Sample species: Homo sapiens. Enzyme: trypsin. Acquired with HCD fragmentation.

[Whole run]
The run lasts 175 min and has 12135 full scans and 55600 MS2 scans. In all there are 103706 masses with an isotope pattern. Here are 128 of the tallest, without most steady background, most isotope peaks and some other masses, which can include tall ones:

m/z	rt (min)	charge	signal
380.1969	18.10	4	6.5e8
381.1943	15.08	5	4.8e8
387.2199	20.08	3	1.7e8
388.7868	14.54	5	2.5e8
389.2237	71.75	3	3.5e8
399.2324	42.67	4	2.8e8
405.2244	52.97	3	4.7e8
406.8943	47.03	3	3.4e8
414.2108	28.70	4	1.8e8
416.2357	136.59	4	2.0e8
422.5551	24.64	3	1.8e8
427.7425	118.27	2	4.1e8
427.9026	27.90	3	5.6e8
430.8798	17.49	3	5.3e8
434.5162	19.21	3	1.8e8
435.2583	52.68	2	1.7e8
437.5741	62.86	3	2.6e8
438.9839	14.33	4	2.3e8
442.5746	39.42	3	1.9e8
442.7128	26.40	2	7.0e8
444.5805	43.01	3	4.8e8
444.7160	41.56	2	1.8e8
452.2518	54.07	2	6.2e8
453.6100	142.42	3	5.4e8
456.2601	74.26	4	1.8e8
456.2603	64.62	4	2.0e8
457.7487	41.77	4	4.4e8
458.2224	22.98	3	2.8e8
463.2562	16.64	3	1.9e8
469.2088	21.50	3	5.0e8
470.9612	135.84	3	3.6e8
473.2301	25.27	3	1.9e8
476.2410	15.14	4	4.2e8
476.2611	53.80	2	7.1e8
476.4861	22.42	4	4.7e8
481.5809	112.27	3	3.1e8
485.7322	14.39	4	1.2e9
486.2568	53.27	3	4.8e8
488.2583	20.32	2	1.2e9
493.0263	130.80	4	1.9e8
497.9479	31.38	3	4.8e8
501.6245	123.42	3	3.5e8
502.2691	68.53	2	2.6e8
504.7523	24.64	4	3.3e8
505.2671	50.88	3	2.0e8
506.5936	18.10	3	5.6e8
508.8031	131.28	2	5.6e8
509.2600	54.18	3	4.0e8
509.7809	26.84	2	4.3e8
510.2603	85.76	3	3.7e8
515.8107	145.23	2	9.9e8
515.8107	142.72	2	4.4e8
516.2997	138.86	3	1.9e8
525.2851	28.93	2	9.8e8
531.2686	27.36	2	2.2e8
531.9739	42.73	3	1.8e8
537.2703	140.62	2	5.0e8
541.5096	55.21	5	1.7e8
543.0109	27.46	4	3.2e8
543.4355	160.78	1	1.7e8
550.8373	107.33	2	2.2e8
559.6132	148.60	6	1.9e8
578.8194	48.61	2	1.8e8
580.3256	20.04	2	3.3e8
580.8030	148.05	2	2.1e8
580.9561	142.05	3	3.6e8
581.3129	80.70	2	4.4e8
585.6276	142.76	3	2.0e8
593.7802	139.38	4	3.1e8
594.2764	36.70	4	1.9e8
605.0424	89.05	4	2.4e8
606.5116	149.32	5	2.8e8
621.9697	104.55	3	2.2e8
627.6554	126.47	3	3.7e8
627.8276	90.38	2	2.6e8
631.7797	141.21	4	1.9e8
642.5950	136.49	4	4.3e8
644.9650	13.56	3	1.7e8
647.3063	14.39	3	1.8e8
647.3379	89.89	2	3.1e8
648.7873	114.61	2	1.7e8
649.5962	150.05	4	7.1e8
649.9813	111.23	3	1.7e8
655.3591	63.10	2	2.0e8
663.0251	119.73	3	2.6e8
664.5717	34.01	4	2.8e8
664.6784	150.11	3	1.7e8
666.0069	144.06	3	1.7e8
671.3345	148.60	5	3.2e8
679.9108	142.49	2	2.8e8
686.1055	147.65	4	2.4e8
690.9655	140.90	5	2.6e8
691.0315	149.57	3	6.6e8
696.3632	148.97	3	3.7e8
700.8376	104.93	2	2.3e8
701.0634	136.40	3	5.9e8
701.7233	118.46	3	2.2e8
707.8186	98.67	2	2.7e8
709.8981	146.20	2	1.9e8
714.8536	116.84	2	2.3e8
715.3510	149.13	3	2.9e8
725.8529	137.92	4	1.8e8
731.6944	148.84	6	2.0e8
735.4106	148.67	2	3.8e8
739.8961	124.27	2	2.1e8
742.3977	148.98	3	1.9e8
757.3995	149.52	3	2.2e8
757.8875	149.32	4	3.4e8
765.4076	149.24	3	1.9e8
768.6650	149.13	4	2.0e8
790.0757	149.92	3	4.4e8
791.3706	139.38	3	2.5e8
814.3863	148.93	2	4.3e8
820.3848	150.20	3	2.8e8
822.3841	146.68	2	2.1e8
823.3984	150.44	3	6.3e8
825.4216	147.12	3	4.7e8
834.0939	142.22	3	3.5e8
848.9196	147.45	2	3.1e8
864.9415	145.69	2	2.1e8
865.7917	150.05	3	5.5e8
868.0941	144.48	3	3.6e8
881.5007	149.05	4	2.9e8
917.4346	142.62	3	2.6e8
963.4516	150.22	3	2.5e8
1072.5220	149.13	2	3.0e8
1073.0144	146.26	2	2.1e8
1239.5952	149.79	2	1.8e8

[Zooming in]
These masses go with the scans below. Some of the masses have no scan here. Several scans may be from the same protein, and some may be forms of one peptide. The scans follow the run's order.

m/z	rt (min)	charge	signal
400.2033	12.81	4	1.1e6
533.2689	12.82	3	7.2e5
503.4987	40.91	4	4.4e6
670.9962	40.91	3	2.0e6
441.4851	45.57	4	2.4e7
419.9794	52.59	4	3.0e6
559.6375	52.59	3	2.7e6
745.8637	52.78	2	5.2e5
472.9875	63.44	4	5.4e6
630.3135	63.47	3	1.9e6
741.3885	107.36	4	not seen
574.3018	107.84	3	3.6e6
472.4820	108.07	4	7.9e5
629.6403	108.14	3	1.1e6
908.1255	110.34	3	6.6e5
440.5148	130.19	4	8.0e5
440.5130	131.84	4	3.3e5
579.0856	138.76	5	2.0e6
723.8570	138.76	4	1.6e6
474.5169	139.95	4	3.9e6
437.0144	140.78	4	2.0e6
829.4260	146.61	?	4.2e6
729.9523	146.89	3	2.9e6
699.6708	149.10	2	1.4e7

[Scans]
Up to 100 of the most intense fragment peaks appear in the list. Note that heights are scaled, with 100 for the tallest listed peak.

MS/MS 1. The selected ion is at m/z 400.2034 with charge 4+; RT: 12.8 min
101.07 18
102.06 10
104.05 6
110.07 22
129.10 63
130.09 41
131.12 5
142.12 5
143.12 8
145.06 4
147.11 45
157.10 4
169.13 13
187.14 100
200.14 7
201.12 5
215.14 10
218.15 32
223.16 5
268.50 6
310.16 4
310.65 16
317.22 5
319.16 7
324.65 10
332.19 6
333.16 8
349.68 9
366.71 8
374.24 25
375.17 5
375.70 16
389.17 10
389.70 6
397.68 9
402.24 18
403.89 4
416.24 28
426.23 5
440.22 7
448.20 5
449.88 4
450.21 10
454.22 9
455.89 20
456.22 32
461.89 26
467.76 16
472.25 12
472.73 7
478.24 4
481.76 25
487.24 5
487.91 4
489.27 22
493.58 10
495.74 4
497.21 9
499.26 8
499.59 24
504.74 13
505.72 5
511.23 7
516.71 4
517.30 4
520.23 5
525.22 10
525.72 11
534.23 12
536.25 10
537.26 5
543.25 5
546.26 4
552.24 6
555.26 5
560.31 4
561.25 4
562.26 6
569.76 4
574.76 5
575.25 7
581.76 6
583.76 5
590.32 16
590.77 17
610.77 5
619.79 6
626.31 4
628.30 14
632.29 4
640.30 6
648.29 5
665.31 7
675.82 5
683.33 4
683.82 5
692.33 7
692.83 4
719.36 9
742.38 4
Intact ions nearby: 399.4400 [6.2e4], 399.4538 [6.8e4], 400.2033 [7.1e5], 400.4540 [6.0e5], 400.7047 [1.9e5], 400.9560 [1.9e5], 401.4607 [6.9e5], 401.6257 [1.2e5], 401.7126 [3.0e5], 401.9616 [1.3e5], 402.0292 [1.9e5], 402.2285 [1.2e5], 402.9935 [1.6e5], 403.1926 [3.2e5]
Leading candidate: TLQNREHETN[Deamidated]GVAK (confidence 0.99)
What each peak is:
101.07	Imm-Q
102.06	Imm-E
110.07	Imm-H
129.10	y1-H2O
130.09	y1-NH3
147.11	y1
157.10	int. GV
187.14	a2
200.14	y2-H2O
201.12	y2-NH3
215.14	b2
218.15	y2
317.22	y3
374.24	y4
440.22	b7 2+
461.89	y12 3+
489.27	y5
495.74	b8-H2O 2+
499.59	y13 3+
504.74	b8 2+
546.26	b9-H2O 2+
555.26	b9 2+
590.32	y6
619.79	y11-NH3 2+
628.30	y11 2+
632.29	b11-H2O 2+
683.33	y12-H2O 2+
683.82	y12-NH3 2+
692.33	y12 2+
719.36	y7
742.38	b6

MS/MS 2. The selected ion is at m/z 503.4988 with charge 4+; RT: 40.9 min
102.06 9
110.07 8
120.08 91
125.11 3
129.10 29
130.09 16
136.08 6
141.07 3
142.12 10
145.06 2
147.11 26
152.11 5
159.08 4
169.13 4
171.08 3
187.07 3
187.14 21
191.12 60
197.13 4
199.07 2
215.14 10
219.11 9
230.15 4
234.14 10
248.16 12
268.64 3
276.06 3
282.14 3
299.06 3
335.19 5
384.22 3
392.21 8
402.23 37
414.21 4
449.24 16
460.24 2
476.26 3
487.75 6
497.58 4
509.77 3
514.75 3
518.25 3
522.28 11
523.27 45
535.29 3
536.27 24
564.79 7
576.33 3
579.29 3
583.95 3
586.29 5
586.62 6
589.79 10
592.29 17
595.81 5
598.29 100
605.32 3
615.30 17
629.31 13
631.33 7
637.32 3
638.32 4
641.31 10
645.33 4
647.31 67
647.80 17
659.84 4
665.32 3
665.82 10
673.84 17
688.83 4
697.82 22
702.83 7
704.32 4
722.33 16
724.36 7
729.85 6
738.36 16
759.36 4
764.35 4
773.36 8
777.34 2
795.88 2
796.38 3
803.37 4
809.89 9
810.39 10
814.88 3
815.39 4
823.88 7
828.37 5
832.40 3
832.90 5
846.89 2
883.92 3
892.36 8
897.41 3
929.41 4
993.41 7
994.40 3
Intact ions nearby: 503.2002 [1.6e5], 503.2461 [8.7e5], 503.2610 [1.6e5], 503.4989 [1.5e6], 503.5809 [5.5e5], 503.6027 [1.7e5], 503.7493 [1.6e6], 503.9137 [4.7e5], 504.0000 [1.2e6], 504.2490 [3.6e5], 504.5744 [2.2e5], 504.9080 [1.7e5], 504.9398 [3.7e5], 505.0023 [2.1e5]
Leading candidate: AFGQGGRRTNPFGESGGSTK (confidence 0.99)
What each peak is:
102.06	Imm-E
120.08	Imm-F
129.10	y1-H2O
130.09	y1-NH3
145.06	int. SG
147.11	y1
159.08	int. GE-CO
187.07	int. GE
191.12	a2
219.11	b2
230.15	y2-H2O
248.16	y2
268.64	y6 2+
335.19	y3
392.21	y4
449.24	y5
514.75	b10-NH3 2+
518.25	y6-H2O
523.27	b10 2+
536.27	y6
579.29	y17 3+
598.29	y18 3+
645.33	b12 2+
647.31	y19 3+
673.84	b13 2+
704.32	y8-H2O
722.33	y8
729.85	b14-NH3 2+
738.36	b14 2+
773.36	b15-NH3 2+
795.88	y16-NH3 2+
796.38	y16-NH3 2+ M+1
810.39	b16 2+

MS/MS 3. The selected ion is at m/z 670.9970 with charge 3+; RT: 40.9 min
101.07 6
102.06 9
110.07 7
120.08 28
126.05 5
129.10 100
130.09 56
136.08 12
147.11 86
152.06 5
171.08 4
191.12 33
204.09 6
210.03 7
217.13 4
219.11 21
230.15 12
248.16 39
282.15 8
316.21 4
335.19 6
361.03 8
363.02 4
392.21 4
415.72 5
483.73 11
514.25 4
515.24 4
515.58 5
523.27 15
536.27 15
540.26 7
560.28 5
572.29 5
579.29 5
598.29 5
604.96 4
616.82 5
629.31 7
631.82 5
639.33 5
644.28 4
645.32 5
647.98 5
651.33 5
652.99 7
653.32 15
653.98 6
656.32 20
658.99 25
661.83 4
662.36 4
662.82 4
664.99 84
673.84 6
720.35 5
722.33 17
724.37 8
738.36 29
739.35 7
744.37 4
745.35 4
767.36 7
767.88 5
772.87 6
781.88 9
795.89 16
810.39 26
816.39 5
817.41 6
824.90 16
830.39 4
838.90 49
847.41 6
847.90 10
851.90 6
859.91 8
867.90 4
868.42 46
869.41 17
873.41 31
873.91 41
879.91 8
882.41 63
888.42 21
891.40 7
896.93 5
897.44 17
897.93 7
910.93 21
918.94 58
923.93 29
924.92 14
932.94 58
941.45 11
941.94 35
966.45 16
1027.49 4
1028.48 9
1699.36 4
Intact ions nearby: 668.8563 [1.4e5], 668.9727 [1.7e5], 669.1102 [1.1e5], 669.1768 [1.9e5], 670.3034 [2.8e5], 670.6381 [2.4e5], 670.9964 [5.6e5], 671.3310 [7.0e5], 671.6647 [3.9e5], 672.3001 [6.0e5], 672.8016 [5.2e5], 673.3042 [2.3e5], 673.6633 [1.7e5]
Same neutral mass as scan 2, in a different charge state and at about the same time. The peaks in common include that scan's y1, y2, y3, y4, y6, y8, y17 3+ and y18 3+.
Leading candidate: AFGQGGRRTNPFGESGGSTK (confidence 0.99)
What each peak is:
101.07	Imm-Q
102.06	Imm-E
120.08	Imm-F
129.10	y1-H2O
130.09	y1-NH3
147.11	y1
191.12	a2
219.11	b2
230.15	y2-H2O
248.16	y2
335.19	y3
392.21	y4
415.72	b8 2+
483.73	y10 2+
514.25	b10-H2O 2+
523.27	b10 2+
536.27	y6
579.29	y17 3+
598.29	y18 3+
645.32	b12 2+
656.32	b7-H2O
664.99	parent-H2O 3+
673.84	b13 2+
722.33	y8
738.36	b14 2+
767.36	y15-NH3 2+
772.87	b15-H2O 2+
781.88	b15 2+
795.89	y16-NH3 2+
810.39	b16 2+
830.39	b17-NH3 2+
838.90	b17 2+
859.91	y17-NH3 2+
868.42	y17 2+
869.41	y9
873.41	b18-H2O 2+
873.91	b18-NH3 2+
882.41	b18 2+
888.42	y18-NH3 2+
896.93	y18 2+
923.93	b19-H2O 2+
932.94	b19 2+
966.45	y10
1028.48	b10-NH3

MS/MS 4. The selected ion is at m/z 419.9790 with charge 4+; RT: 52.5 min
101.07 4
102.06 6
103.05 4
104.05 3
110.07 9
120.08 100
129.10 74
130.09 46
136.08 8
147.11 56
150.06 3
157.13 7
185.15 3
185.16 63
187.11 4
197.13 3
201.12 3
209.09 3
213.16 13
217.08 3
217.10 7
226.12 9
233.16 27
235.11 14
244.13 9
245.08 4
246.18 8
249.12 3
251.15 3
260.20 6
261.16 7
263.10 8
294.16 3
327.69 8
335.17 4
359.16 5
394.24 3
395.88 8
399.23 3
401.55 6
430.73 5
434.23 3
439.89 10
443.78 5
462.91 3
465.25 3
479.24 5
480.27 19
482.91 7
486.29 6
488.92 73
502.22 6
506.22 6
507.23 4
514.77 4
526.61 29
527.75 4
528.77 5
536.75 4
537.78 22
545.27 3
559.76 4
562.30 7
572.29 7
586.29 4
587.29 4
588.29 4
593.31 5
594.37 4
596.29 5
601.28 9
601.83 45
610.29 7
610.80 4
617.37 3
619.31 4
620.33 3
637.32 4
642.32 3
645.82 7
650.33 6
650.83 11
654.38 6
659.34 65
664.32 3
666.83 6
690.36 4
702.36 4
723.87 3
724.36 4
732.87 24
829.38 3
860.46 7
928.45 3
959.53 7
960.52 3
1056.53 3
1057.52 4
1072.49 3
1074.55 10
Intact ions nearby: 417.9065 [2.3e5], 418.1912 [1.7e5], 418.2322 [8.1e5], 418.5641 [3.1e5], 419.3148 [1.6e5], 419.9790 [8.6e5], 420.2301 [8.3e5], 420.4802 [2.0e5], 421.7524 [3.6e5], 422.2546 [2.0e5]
Leading candidate: VLFDKDVNERNTVK (confidence 0.99)
What each peak is:
102.06	Imm-E
120.08	Imm-F
129.10	y1-H2O
130.09	y1-NH3
147.11	y1
185.16	a2
201.12	int. TV
213.16	b2
233.16	int. LF-CO
235.11	int. FD-CO
244.13	int. DK
246.18	y2
261.16	int. LF
263.10	int. FD
359.16	int. DKD
401.55	y10 3+
430.73	y7 2+
439.89	y11 3+
480.27	y8 2+
488.92	y12 3+
506.22	int. FDKD
526.61	y13 3+
537.78	y9 2+
593.31	y10-NH3 2+
601.83	y10 2+
617.37	y5
650.33	y11-H2O 2+
650.83	y11-NH3 2+
659.34	y11 2+
723.87	y12-H2O 2+
724.36	y12-NH3 2+
732.87	y12 2+
860.46	y7
959.53	y8
1057.52	y9-NH3
1074.55	y9

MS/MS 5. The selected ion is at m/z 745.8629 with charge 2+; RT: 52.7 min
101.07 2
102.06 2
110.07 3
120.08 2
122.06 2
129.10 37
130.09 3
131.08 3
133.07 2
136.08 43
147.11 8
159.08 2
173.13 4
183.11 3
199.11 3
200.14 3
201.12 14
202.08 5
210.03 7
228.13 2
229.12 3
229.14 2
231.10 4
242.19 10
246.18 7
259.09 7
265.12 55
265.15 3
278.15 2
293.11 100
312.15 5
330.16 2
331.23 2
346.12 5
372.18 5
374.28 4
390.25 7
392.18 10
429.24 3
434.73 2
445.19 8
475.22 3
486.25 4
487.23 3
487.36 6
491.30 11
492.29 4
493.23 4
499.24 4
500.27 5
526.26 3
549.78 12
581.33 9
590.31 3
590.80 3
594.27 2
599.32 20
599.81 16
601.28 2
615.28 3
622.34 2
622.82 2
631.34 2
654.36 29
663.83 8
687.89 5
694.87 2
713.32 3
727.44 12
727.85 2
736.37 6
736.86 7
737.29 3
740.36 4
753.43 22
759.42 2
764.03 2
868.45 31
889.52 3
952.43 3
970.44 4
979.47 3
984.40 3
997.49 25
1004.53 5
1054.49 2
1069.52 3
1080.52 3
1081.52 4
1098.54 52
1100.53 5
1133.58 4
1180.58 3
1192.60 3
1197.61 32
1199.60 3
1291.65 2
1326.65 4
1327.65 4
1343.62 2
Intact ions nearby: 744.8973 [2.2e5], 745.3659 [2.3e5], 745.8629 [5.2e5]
Leading candidate: YEVTEDVYTSRK via the M+1 peak (confidence 0.99)
What each peak is:
102.06	Imm-E
129.10	y1-H2O
130.09	y1-NH3
136.08	Imm-Y
147.11	y1
173.13	int. VT-CO
183.11	int. VT-H2O
201.12	int. VT
229.12	int. EV
231.10	int. TE
265.12	a2
293.11	b2
312.15	int. EVT-H2O
330.16	int. EVT
346.12	int. TED
390.25	y3
392.18	b3
434.73	y7 2+
445.19	int. VTED
475.22	b4-H2O
491.30	y4
493.23	b4
499.24	y8 2+
549.78	y9 2+
590.31	y10-H2O 2+
590.80	y10-NH3 2+
654.36	y5
663.83	y11 2+
736.86	parent-NH3 2+
737.29	b6
753.43	y6
868.45	y7
979.47	y8-H2O
997.49	y8
1080.52	y9-H2O
1081.52	y9-NH3
1098.54	y9
1180.58	y10-NH3
1197.61	y10
1326.65	y11
1327.65	y11 M+1
1343.62	b11

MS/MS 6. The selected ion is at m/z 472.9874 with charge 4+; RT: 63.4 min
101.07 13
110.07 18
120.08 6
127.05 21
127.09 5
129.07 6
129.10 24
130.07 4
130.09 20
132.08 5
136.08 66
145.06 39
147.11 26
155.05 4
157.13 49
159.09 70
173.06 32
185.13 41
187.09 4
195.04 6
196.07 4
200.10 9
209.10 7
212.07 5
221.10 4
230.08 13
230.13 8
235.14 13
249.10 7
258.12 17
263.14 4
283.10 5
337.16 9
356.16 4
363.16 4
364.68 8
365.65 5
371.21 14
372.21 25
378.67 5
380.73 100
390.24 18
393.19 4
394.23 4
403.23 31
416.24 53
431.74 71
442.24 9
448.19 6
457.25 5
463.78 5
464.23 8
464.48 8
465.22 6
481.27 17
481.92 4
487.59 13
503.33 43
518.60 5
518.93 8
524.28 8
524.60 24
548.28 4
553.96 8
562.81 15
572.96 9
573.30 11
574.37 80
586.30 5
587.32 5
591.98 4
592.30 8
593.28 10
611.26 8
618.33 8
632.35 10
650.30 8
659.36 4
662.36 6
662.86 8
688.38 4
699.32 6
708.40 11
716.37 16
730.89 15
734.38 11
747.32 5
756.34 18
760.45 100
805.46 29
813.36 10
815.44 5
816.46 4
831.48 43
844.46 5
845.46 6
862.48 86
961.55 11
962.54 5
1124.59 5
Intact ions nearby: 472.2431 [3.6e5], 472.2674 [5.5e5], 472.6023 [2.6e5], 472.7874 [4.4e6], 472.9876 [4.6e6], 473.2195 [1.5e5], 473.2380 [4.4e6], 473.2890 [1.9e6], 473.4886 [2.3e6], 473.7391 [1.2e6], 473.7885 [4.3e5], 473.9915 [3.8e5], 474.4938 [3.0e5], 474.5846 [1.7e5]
Leading candidate: DGGAQHAQYVGPYRLEK (confidence 0.99)
What each peak is:
101.07	Imm-Q
110.07	Imm-H
129.10	y1-H2O
130.07	y2-NH3 2+
130.09	y1-NH3
136.08	Imm-Y
145.06	a2
147.11	y1
155.05	b2-H2O
173.06	b2
212.07	b3-H2O
230.08	b3
283.10	b4-H2O
337.16	int. AQH
363.16	int. AQY
372.21	y3-NH3
394.23	y6-H2O 2+
403.23	y6 2+
431.74	y7 2+
465.22	int. QHAQ
481.27	y8 2+
487.59	y12 3+
553.96	y14 3+
562.81	y9 2+
572.96	y15 3+
573.30	y15 3+ M+1
591.98	y16 3+
618.33	y10-NH3 2+
662.36	y11 2+
662.86	y11 2+ M+1
708.40	y5
730.89	y12 2+
747.32	b8-H2O
805.46	y6
844.46	y7-H2O
845.46	y7-NH3
862.48	y7
961.55	y8
Probably co-isolated: IAWALSRK/2 at m/z 472.79, with b2 185.13, b3 371.21, y3 390.24, b4 442.24, y4 503.33, y5 574.37, y6 760.45, y7 831.48

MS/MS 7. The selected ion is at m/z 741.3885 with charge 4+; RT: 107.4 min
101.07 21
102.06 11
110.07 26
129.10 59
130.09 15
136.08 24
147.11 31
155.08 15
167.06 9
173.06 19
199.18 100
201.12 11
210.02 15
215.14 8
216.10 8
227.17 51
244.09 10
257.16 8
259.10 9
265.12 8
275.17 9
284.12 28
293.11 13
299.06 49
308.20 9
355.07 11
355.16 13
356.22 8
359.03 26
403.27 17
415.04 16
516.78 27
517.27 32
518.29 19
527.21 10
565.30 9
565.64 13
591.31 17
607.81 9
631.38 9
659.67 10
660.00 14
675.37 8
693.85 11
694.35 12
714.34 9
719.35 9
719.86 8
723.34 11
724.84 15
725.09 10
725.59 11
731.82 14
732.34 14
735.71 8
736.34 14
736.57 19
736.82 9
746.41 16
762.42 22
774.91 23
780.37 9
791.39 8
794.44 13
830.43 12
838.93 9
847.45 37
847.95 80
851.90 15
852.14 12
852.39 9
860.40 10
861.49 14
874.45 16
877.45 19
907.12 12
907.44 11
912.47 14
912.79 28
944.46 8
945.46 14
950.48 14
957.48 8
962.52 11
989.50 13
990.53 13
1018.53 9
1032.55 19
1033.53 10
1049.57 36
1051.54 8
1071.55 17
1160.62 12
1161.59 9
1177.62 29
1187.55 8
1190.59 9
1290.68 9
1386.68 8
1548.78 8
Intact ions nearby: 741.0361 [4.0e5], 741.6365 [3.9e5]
Leading candidate: ILENAQRFNQAQSGNIQSTVMLDKQK via the M+1 peak (confidence 0.98)
What each peak is:
101.07	Imm-Q
102.06	Imm-E
129.10	y1-H2O
130.09	y1-NH3
147.11	y1
199.18	a2
227.17	b2
257.16	y2-H2O
259.10	int. SGN
275.17	y2
356.22	b3
403.27	y3
516.78	y9-NH3 2+
518.29	y4
607.81	b10 2+
631.38	y5
694.35	y12-NH3 2+
762.42	y6
774.91	y14 2+
830.43	y15-NH3 2+
838.93	y15 2+
861.49	y7
874.45	y16 2+
912.47	y24 3+
912.79	y24 3+ M+1
962.52	y8
1032.55	y9-NH3
1049.57	y9
1160.62	y10-NH3
1177.62	y10
1290.68	y11
1548.78	y14

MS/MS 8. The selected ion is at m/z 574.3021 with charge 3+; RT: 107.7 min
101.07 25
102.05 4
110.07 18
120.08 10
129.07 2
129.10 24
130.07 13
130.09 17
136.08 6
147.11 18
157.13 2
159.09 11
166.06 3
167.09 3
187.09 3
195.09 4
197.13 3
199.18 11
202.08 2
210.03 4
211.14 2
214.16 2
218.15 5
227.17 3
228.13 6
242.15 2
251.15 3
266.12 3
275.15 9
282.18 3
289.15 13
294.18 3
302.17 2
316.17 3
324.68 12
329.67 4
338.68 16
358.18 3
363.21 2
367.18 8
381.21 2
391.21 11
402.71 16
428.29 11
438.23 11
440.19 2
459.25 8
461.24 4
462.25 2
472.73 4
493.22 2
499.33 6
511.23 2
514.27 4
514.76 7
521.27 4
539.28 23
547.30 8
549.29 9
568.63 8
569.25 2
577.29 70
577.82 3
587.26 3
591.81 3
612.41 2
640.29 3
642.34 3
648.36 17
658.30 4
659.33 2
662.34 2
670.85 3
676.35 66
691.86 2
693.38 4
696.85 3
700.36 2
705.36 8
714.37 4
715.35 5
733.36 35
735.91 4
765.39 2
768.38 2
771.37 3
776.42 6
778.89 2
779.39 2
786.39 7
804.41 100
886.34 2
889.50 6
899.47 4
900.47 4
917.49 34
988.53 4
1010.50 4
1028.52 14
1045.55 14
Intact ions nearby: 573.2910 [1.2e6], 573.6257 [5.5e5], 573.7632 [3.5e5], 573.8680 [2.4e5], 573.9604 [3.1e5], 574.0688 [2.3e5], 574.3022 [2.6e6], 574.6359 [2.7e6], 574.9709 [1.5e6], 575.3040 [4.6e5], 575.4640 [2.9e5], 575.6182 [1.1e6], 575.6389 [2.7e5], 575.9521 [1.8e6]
Leading candidate: RYAWVQLAGHTGSFK (confidence 0.99)
What each peak is:
101.07	Imm-Q
110.07	Imm-H
120.08	Imm-F
129.07	int. AG
129.10	y1-H2O
130.09	y1-NH3
136.08	Imm-Y
147.11	y1
159.09	Imm-W
167.09	int. GH-CO
195.09	int. GH
214.16	int. QL-CO
228.13	int. VQ
242.15	int. QL
266.12	int. AGH
289.15	b4 2+
294.18	y2
329.67	y6-H2O 2+
338.68	b5 2+
358.18	y7-H2O 2+
363.21	a3
367.18	y7 2+
381.21	y3
391.21	b3
402.71	b6 2+
438.23	y4
459.25	b7 2+
514.27	b9-H2O 2+
514.76	b9-NH3 2+
521.27	y5-H2O
539.28	y5
549.29	a4
568.63	parent-NH3 3+
577.29	b4
591.81	b10 2+
642.34	b11 2+
648.36	a5
659.33	b5-NH3
662.34	b12-NH3 2+
670.85	b12 2+
676.35	b5
705.36	b13-H2O 2+
714.37	b13 2+
715.35	y7-H2O
733.36	y7
776.42	a6
778.89	b14-H2O 2+
779.39	b14-H2O 2+ M+1
786.39	y8-H2O
804.41	b6
889.50	a7
899.47	y9-H2O
900.47	b7-NH3
917.49	b7
988.53	b8
1028.52	b9-NH3
1045.55	b9

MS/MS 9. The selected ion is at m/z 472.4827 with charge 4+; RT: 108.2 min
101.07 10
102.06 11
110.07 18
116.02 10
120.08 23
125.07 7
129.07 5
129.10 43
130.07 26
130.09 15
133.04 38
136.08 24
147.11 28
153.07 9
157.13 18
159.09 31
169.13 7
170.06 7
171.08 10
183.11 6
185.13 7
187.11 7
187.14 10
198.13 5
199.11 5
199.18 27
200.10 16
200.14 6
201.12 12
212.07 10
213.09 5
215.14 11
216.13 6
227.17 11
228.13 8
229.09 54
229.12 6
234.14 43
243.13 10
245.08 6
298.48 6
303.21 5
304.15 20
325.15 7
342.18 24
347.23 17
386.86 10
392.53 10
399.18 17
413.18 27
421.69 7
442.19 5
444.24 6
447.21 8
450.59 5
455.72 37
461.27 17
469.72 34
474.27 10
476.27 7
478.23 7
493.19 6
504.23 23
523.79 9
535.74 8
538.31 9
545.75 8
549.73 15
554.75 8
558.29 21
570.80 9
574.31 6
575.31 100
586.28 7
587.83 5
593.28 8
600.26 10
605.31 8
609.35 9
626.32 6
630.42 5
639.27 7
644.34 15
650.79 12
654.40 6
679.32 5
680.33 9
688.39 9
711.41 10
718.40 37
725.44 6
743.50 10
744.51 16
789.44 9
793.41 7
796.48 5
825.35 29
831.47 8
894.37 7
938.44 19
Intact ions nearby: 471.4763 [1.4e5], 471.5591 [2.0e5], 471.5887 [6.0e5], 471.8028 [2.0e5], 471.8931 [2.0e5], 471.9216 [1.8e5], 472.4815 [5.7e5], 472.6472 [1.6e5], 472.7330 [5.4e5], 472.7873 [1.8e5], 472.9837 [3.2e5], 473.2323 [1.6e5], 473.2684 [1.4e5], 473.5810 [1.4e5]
Leading candidate: KDHEEWIC[Carbamidomethyl]TINNISK (confidence 0.99)
What each peak is:
102.06	Imm-E
110.07	Imm-H
129.10	y1-H2O
130.09	y1-NH3
133.04	Imm-C(cam)
147.11	y1
159.09	Imm-W
216.13	a2
234.14	y2
342.18	int. INN
347.23	y3
413.18	b6 2+
444.24	y4-NH3
461.27	y4
469.72	b7 2+
493.19	b4-NH3
549.73	b8 2+
558.29	y5-NH3
575.31	y5
600.26	b9 2+
639.27	b5
680.33	y11-H2O 2+
688.39	y6
789.44	y7
825.35	b6
938.44	b7

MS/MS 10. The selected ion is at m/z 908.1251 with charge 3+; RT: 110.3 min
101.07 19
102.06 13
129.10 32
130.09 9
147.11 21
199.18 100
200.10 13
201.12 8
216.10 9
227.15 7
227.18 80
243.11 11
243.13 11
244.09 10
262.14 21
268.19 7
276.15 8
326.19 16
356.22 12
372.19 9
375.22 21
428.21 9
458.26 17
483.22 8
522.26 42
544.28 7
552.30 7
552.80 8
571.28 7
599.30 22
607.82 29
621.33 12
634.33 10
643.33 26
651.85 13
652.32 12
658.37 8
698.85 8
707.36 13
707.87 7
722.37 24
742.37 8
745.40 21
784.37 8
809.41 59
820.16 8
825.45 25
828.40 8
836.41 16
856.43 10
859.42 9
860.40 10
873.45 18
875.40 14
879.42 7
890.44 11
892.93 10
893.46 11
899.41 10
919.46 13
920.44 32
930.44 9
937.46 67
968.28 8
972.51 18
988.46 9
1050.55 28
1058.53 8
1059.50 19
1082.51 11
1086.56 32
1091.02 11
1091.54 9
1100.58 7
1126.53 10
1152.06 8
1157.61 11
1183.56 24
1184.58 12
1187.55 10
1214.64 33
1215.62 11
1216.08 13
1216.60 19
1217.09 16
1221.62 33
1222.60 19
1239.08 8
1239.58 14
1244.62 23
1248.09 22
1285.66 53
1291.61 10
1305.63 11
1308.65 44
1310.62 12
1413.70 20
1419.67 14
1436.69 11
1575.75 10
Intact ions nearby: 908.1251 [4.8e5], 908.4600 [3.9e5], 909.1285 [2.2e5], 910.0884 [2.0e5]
Leading candidate: ILENAQRFNQAQSGNIQSTVM[Oxidation]LDK via the M+1 peak (confidence 0.99)
What each peak is:
101.07	Imm-Q
102.06	Imm-E
129.10	y1-H2O
130.09	y1-NH3
147.11	y1
199.18	a2
200.10	int. AQ
201.12	int. TV
216.10	int. QS
227.18	b2
243.11	int. NQ
243.13	int. LE
244.09	int. EN
262.14	y2
356.22	b3
372.19	int. SGNI
375.22	y3
428.21	int. LENA
458.26	y4-CH4SO
522.26	y4
599.30	b10-NH3 2+
607.82	b10 2+
621.33	y5
634.33	b11-H2O 2+
643.33	b11 2+
652.32	b6-NH3
698.85	b12-NH3 2+
707.36	b12 2+
722.37	y6
742.37	b13-NH3 2+
809.41	y7
825.45	b7
836.41	b15 2+
919.46	y8-H2O
920.44	y8-NH3
937.46	y8
972.51	b8
1050.55	y9
1082.51	y19-NH3 2+
1086.56	b9
1091.02	y19 2+
1091.54	b20-H2O 2+
1100.58	b20 2+
1157.61	y11-CH4SO
1183.56	y21 2+
1214.64	b10
1221.62	y11
1239.08	y22-H2O 2+
1239.58	y22-NH3 2+
1248.09	y22 2+
1285.66	b11
1291.61	y12-NH3
1308.65	y12
1413.70	b12
1419.67	y13-NH3
1436.69	y13

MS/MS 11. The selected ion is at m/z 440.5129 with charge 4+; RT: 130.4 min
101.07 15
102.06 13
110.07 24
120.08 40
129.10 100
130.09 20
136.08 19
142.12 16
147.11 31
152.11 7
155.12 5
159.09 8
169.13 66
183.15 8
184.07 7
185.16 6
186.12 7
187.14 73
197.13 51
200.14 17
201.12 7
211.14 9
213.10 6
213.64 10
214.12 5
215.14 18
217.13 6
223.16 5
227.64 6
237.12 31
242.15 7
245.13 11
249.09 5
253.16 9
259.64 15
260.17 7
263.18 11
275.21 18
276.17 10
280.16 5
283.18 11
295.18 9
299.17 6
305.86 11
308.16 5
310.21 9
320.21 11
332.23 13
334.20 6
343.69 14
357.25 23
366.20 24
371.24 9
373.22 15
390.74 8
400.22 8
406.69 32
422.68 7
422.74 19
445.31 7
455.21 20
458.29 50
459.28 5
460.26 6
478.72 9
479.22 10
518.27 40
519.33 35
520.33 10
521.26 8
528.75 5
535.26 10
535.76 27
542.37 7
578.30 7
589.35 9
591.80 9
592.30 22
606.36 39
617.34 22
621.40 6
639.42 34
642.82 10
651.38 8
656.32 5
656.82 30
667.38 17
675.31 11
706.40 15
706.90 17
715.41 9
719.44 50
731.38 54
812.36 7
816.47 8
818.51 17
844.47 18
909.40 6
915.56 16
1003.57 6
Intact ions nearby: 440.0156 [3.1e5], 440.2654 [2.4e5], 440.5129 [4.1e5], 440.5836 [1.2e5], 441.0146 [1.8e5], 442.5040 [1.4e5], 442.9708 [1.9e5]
Leading candidate: IRTM[Oxidation]VNLPVISPFKK (confidence 0.99)
What each peak is:
120.08	Imm-F
129.10	y1-H2O
130.09	y1-NH3
147.11	y1
186.12	b3 2+
253.16	b2-NH3
259.64	b4 2+
260.17	y4 2+
275.21	y2
305.86	y8 3+
310.21	int. LPV
366.20	b6 2+
371.24	b3
373.22	int. PFK
422.74	b7 2+
458.29	y8 2+
460.26	int. SPFK
518.27	b4
519.33	y4
589.35	a5
606.36	y5
617.34	b5
667.38	b6-CH4SO
719.44	y6
731.38	b6
816.47	a7
818.51	y7
844.47	b7
915.56	y8

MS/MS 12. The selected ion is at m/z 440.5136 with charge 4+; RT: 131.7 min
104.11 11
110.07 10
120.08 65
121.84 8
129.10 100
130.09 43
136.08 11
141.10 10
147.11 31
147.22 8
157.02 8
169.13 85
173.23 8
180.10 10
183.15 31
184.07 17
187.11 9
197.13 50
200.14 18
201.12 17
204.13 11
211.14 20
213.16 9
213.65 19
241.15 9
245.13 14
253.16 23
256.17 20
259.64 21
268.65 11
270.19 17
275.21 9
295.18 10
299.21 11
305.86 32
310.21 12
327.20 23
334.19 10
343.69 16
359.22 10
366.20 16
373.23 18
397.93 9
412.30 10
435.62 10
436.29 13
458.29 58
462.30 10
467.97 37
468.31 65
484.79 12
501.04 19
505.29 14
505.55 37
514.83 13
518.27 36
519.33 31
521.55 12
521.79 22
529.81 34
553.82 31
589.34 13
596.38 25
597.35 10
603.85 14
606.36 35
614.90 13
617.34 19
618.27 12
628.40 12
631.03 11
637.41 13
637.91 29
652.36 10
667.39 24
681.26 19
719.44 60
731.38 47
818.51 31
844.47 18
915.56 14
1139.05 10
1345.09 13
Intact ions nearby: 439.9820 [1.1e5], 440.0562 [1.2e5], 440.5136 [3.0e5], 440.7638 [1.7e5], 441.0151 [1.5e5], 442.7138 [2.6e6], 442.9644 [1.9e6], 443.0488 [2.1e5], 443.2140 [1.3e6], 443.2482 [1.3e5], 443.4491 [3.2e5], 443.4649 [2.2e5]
Same precursor as scan 11. Shared peaks include scan 11's y2, y4, y5, y6, y7, y8, y8 2+ and y8 3+.
Leading candidate: IRTM[Oxidation]VNLPVISPFKK (confidence 0.99)
What each peak is:
120.08	Imm-F
129.10	y1-H2O
130.09	y1-NH3
147.11	y1
253.16	b2-NH3
259.64	b4 2+
270.19	b2
275.21	y2
305.86	y8 3+
310.21	int. LPV
327.20	int. VNL
366.20	b6 2+
373.23	int. PFK
458.29	y8 2+
514.83	y9 2+
518.27	b4
519.33	y4
606.36	y5
617.34	b5
667.39	b6-CH4SO
719.44	y6
731.38	b6
818.51	y7
844.47	b7
915.56	y8

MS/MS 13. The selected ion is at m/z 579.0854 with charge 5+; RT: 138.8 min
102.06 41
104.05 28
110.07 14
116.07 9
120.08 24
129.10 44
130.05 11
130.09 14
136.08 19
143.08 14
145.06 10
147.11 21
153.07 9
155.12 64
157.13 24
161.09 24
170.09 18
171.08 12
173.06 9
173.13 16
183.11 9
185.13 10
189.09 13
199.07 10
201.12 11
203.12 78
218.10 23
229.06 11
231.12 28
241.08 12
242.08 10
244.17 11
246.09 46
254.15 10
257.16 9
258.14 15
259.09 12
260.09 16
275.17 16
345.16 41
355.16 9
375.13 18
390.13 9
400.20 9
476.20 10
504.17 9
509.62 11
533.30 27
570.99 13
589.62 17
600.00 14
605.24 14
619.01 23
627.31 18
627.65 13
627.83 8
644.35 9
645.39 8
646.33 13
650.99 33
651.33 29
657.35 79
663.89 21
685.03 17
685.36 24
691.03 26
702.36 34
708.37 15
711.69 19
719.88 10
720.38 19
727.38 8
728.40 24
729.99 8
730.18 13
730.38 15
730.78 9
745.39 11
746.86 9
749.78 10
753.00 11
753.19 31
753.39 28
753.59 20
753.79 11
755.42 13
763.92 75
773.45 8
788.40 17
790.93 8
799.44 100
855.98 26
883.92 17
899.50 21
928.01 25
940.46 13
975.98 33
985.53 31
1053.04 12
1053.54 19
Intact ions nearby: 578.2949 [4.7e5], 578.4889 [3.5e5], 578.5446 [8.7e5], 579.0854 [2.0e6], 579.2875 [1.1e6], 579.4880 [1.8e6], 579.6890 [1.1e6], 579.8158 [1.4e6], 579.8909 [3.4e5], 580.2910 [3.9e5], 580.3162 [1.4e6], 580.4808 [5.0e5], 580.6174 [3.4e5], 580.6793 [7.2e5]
Leading candidate: VMNMEESTN[Deamidated]GSLAAEFRHLQLKEQK (confidence 0.90)
What each peak is:
102.06	Imm-E
104.05	Imm-M
110.07	Imm-H
120.08	Imm-F
129.10	y1-H2O
130.09	y1-NH3
143.08	int. AA
145.06	int. GS
147.11	y1
157.13	int. LA-CO
161.09	int. ST-CO
171.08	int. ST-H2O
173.06	int. N[Deamidated]G
173.13	int. SL-CO
183.11	int. SL-H2O
185.13	int. LA
189.09	int. ST
201.12	int. SL
203.12	a2
218.10	int. MN-CO
231.12	b2
241.08	int. EE-H2O
242.08	int. N[Deamidated]GS-H2O
246.09	int. MN
257.16	y2-H2O
258.14	y2-NH3
259.09	int. EE
260.09	int. N[Deamidated]GS
275.17	y2
345.16	b3
375.13	int. NME
390.13	int. MEE
476.20	b4
504.17	int. NMEE
509.62	y12 3+
533.30	y13 3+
570.99	y14 3+
600.00	y15 3+
605.24	b5
619.01	y16 3+
645.39	y5
657.35	y17 3+
663.89	y10 2+
691.03	y18 3+
728.40	y11 2+
763.92	y12 2+
773.45	y6
790.93	y13-NH3 2+
799.44	y13 2+
855.98	y14 2+
899.50	y15 2+
928.01	y16 2+
985.53	y17 2+

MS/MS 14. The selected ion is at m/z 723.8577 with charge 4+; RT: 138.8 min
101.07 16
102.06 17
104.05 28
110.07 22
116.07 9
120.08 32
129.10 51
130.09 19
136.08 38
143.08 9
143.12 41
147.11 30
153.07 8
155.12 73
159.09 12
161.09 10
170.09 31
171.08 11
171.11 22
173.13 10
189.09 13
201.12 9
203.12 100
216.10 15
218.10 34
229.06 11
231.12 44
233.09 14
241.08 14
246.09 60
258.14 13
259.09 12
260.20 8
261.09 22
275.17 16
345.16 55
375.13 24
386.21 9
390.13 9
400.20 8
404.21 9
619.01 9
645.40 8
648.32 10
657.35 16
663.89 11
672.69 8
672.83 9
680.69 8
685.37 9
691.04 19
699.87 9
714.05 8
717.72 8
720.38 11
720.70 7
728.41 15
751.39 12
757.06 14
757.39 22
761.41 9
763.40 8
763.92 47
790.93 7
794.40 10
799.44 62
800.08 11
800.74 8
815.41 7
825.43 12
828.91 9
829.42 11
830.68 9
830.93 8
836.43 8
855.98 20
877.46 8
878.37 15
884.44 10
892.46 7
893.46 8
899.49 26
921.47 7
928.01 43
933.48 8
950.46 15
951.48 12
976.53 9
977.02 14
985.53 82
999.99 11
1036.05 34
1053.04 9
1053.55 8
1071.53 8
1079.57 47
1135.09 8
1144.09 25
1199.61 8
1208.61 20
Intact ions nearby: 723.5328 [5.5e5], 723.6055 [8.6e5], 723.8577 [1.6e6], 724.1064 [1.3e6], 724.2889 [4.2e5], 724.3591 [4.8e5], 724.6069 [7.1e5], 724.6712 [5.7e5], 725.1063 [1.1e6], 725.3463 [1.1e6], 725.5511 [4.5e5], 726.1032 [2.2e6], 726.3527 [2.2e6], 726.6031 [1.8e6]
Leading candidate: VMNMEESTN[Deamidated]GSLAAEFRHLQLKEQK via the M+1 peak (confidence 0.90)
What each peak is:
101.07	Imm-Q
102.06	Imm-E
104.05	Imm-M
110.07	Imm-H
120.08	Imm-F
129.10	y1-H2O
130.09	y1-NH3
143.08	int. AA
147.11	y1
161.09	int. ST-CO
171.08	int. ST-H2O
173.13	int. SL-CO
189.09	int. ST
201.12	int. SL
203.12	a2
218.10	int. MN-CO
231.12	b2
233.09	int. ME-CO
241.08	int. EE-H2O
246.09	int. MN
258.14	y2-NH3
259.09	int. EE
261.09	int. ME
275.17	y2
345.16	b3
375.13	int. NME
386.21	y3-H2O
390.13	int. MEE
404.21	y3
619.01	y16 3+
645.40	y5
657.35	y17 3+
691.04	y18 3+
728.41	y11 2+
763.92	y12 2+
790.93	y13-NH3 2+
799.44	y13 2+
855.98	y14 2+
928.01	y16 2+
976.53	y17-H2O 2+
977.02	y17-NH3 2+
985.53	y17 2+
1036.05	y18 2+
1079.57	y19 2+
1135.09	y20-H2O 2+
1144.09	y20 2+
1199.61	y21-H2O 2+
1208.61	y21 2+

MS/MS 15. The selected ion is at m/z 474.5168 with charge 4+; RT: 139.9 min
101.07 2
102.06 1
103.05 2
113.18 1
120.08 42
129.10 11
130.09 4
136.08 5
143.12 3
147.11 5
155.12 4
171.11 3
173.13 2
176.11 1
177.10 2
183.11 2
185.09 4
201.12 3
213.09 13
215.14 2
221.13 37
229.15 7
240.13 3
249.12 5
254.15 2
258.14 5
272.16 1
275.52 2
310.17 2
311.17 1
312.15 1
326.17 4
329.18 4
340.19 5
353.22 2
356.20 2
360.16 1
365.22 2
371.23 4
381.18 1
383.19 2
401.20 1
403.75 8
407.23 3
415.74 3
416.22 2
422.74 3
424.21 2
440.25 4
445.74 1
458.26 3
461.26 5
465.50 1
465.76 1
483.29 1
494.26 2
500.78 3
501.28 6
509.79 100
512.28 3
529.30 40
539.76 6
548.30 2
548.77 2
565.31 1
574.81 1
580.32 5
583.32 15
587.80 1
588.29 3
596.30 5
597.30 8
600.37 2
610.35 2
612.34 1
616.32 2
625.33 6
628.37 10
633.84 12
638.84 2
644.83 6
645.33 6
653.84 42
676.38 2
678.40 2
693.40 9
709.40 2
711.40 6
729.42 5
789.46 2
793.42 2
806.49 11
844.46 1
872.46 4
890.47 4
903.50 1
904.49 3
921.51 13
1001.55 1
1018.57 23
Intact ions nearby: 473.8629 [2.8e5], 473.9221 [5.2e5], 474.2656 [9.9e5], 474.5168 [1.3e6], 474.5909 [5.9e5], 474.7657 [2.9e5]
Leading candidate: KELSAVTFPDIIRNYK via the M+1 peak (confidence 0.99)
What each peak is:
102.06	Imm-E
120.08	Imm-F
129.10	y1-H2O
130.09	y1-NH3
136.08	Imm-Y
143.12	int. AV-CO
147.11	y1
171.11	int. AV
173.13	int. LS-CO
183.11	int. LS-H2O
185.09	int. PD-CO
201.12	int. LS
213.09	int. PD
221.13	int. TF-CO
240.13	b2-H2O
249.12	int. TF
254.15	int. LSA-H2O
258.14	b2
272.16	int. LSA
310.17	y2
326.17	int. PDI
340.19	y8 3+
353.22	b3-H2O
356.20	b7-H2O 2+
360.16	int. FPD
371.23	b3
401.20	int. ELSA
403.75	y6 2+
440.25	b4-H2O
458.26	b4
461.26	y7 2+
500.78	y8-H2O 2+
501.28	y8-NH3 2+
509.79	y8 2+
529.30	b5
574.81	y9-NH3 2+
580.32	y4
583.32	y9 2+
600.37	a6
610.35	b6-H2O
625.33	y10-NH3 2+
628.37	b6
633.84	y10 2+
676.38	y5-NH3
693.40	y5
709.40	int. PDIIRN
711.40	b7-H2O
729.42	b7
789.46	y6-NH3
806.49	y6
903.50	y7-H2O
904.49	y7-NH3
921.51	y7
1001.55	y8-NH3
1018.57	y8

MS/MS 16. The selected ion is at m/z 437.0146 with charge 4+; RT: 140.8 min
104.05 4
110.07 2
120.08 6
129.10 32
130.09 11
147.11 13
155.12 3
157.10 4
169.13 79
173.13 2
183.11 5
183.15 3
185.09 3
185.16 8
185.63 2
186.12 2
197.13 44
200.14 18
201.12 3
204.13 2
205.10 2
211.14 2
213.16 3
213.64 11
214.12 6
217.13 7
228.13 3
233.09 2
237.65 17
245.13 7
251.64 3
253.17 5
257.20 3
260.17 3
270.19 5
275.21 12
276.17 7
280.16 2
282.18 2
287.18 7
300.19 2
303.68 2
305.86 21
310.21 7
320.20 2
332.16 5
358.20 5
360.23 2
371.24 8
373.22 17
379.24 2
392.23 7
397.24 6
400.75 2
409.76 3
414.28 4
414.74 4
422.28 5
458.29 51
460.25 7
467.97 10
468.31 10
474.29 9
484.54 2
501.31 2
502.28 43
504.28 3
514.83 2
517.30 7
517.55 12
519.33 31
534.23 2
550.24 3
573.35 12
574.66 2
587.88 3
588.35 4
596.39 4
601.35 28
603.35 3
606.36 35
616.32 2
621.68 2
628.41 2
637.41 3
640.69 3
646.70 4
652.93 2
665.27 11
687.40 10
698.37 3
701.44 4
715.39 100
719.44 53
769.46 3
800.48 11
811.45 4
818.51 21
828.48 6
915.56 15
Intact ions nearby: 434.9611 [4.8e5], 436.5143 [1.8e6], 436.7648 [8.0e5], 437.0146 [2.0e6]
Leading candidate: IRTMVNLPVISPFKK via the M+2 peak (confidence 0.99)
What each peak is:
104.05	Imm-M
120.08	Imm-F
129.10	y1-H2O
130.09	y1-NH3
147.11	y1
157.10	int. SP-CO
169.13	int. PV-CO
173.13	int. IS-CO
183.11	int. IS-H2O
183.15	int. LP-CO
185.09	int. SP
185.16	int. VI-CO
186.12	b3 2+
197.13	int. PV
200.14	int. NL-CO
201.12	int. IS
205.10	int. TM-CO
211.14	int. LP
213.16	int. VI
214.12	int. VN
217.13	int. PF-CO
228.13	int. NL
233.09	int. TM
245.13	int. PF
251.64	b4 2+
253.17	b2-NH3
257.20	y2-H2O
260.17	y4 2+
270.19	b2
275.21	y2
276.17	int. FK
282.18	int. VIS-H2O
300.19	int. VIS
303.68	y5 2+
305.86	y8 3+
310.21	int. LPV
332.16	int. SPF
358.20	b6 2+
360.23	y6 2+
371.24	b3
373.22	int. PFK
397.24	int. PVIS
409.76	y7 2+
414.74	b7 2+
422.28	y3
458.29	y8 2+
460.25	int. SPFK
474.29	a4
502.28	b4
514.83	y9 2+
519.33	y4
573.35	a5
588.35	y5-H2O
601.35	b5
606.36	y5
687.40	a6
698.37	b6-NH3
701.44	y6-H2O
715.39	b6
719.44	y6
800.48	a7
811.45	b7-NH3
818.51	y7
828.48	b7
915.56	y8

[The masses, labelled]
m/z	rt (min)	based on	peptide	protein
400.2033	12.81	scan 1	TLQNREHETN[Deamidated]GVAK	STAT1
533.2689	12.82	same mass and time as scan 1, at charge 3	TLQNREHETN[Deamidated]GVAK	STAT1
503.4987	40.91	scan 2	AFGQGGRRTNPFGESGGSTK	APPL1
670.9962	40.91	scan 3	AFGQGGRRTNPFGESGGSTK	APPL1
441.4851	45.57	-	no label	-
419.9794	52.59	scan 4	VLFDKDVNERNTVK	STAT1
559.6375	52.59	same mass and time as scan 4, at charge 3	VLFDKDVNERNTVK	STAT1
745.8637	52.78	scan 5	YEVTEDVYTSRK via the M+1 peak	APPL1
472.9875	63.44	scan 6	DGGAQHAQYVGPYRLEK	BRSK2
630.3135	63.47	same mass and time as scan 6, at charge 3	DGGAQHAQYVGPYRLEK	BRSK2
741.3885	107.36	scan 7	ILENAQRFNQAQSGNIQSTVMLDKQK via the M+1 peak	STAT1
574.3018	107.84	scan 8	RYAWVQLAGHTGSFK	ITPKA
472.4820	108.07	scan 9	KDHEEWIC[Carbamidomethyl]TINNISK	APPL1
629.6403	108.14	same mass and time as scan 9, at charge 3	KDHEEWIC[Carbamidomethyl]TINNISK	APPL1
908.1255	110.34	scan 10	ILENAQRFNQAQSGNIQSTVM[Oxidation]LDK via the M+1 peak	STAT1
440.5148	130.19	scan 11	IRTM[Oxidation]VNLPVISPFKK	ITPKA
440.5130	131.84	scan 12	IRTM[Oxidation]VNLPVISPFKK	ITPKA
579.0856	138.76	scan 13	VMNMEESTN[Deamidated]GSLAAEFRHLQLKEQK	STAT1
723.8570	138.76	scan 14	VMNMEESTN[Deamidated]GSLAAEFRHLQLKEQK via the M+1 peak	STAT1
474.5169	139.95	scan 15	KELSAVTFPDIIRNYK via the M+1 peak	STAT1
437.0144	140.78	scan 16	IRTMVNLPVISPFKK via the M+2 peak	ITPKA
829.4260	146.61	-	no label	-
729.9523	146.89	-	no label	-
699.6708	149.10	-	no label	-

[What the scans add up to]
- Scans 1, 4, 7, 10, 13, 14 and 15: 6 peptides of Signal transducer and activator of transcription 1-alpha/beta (STAT1, P42224). These scans cover residues 115-140, 176-189, 362-375, 389-413 and 637-652 of its 750 residues.
- Scans 2, 3, 5 and 9: 3 peptides of DCC-interacting protein 13-alpha (APPL1, Q9UKG1). These scans cover residues 161-172, 361-375 and 471-490 of its 709 residues.
- Scans 8, 11, 12 and 16: 2 peptides of Inositol-trisphosphate 3-kinase A (ITPKA, P23677). These scans cover residues 170-199 of its 461 residues.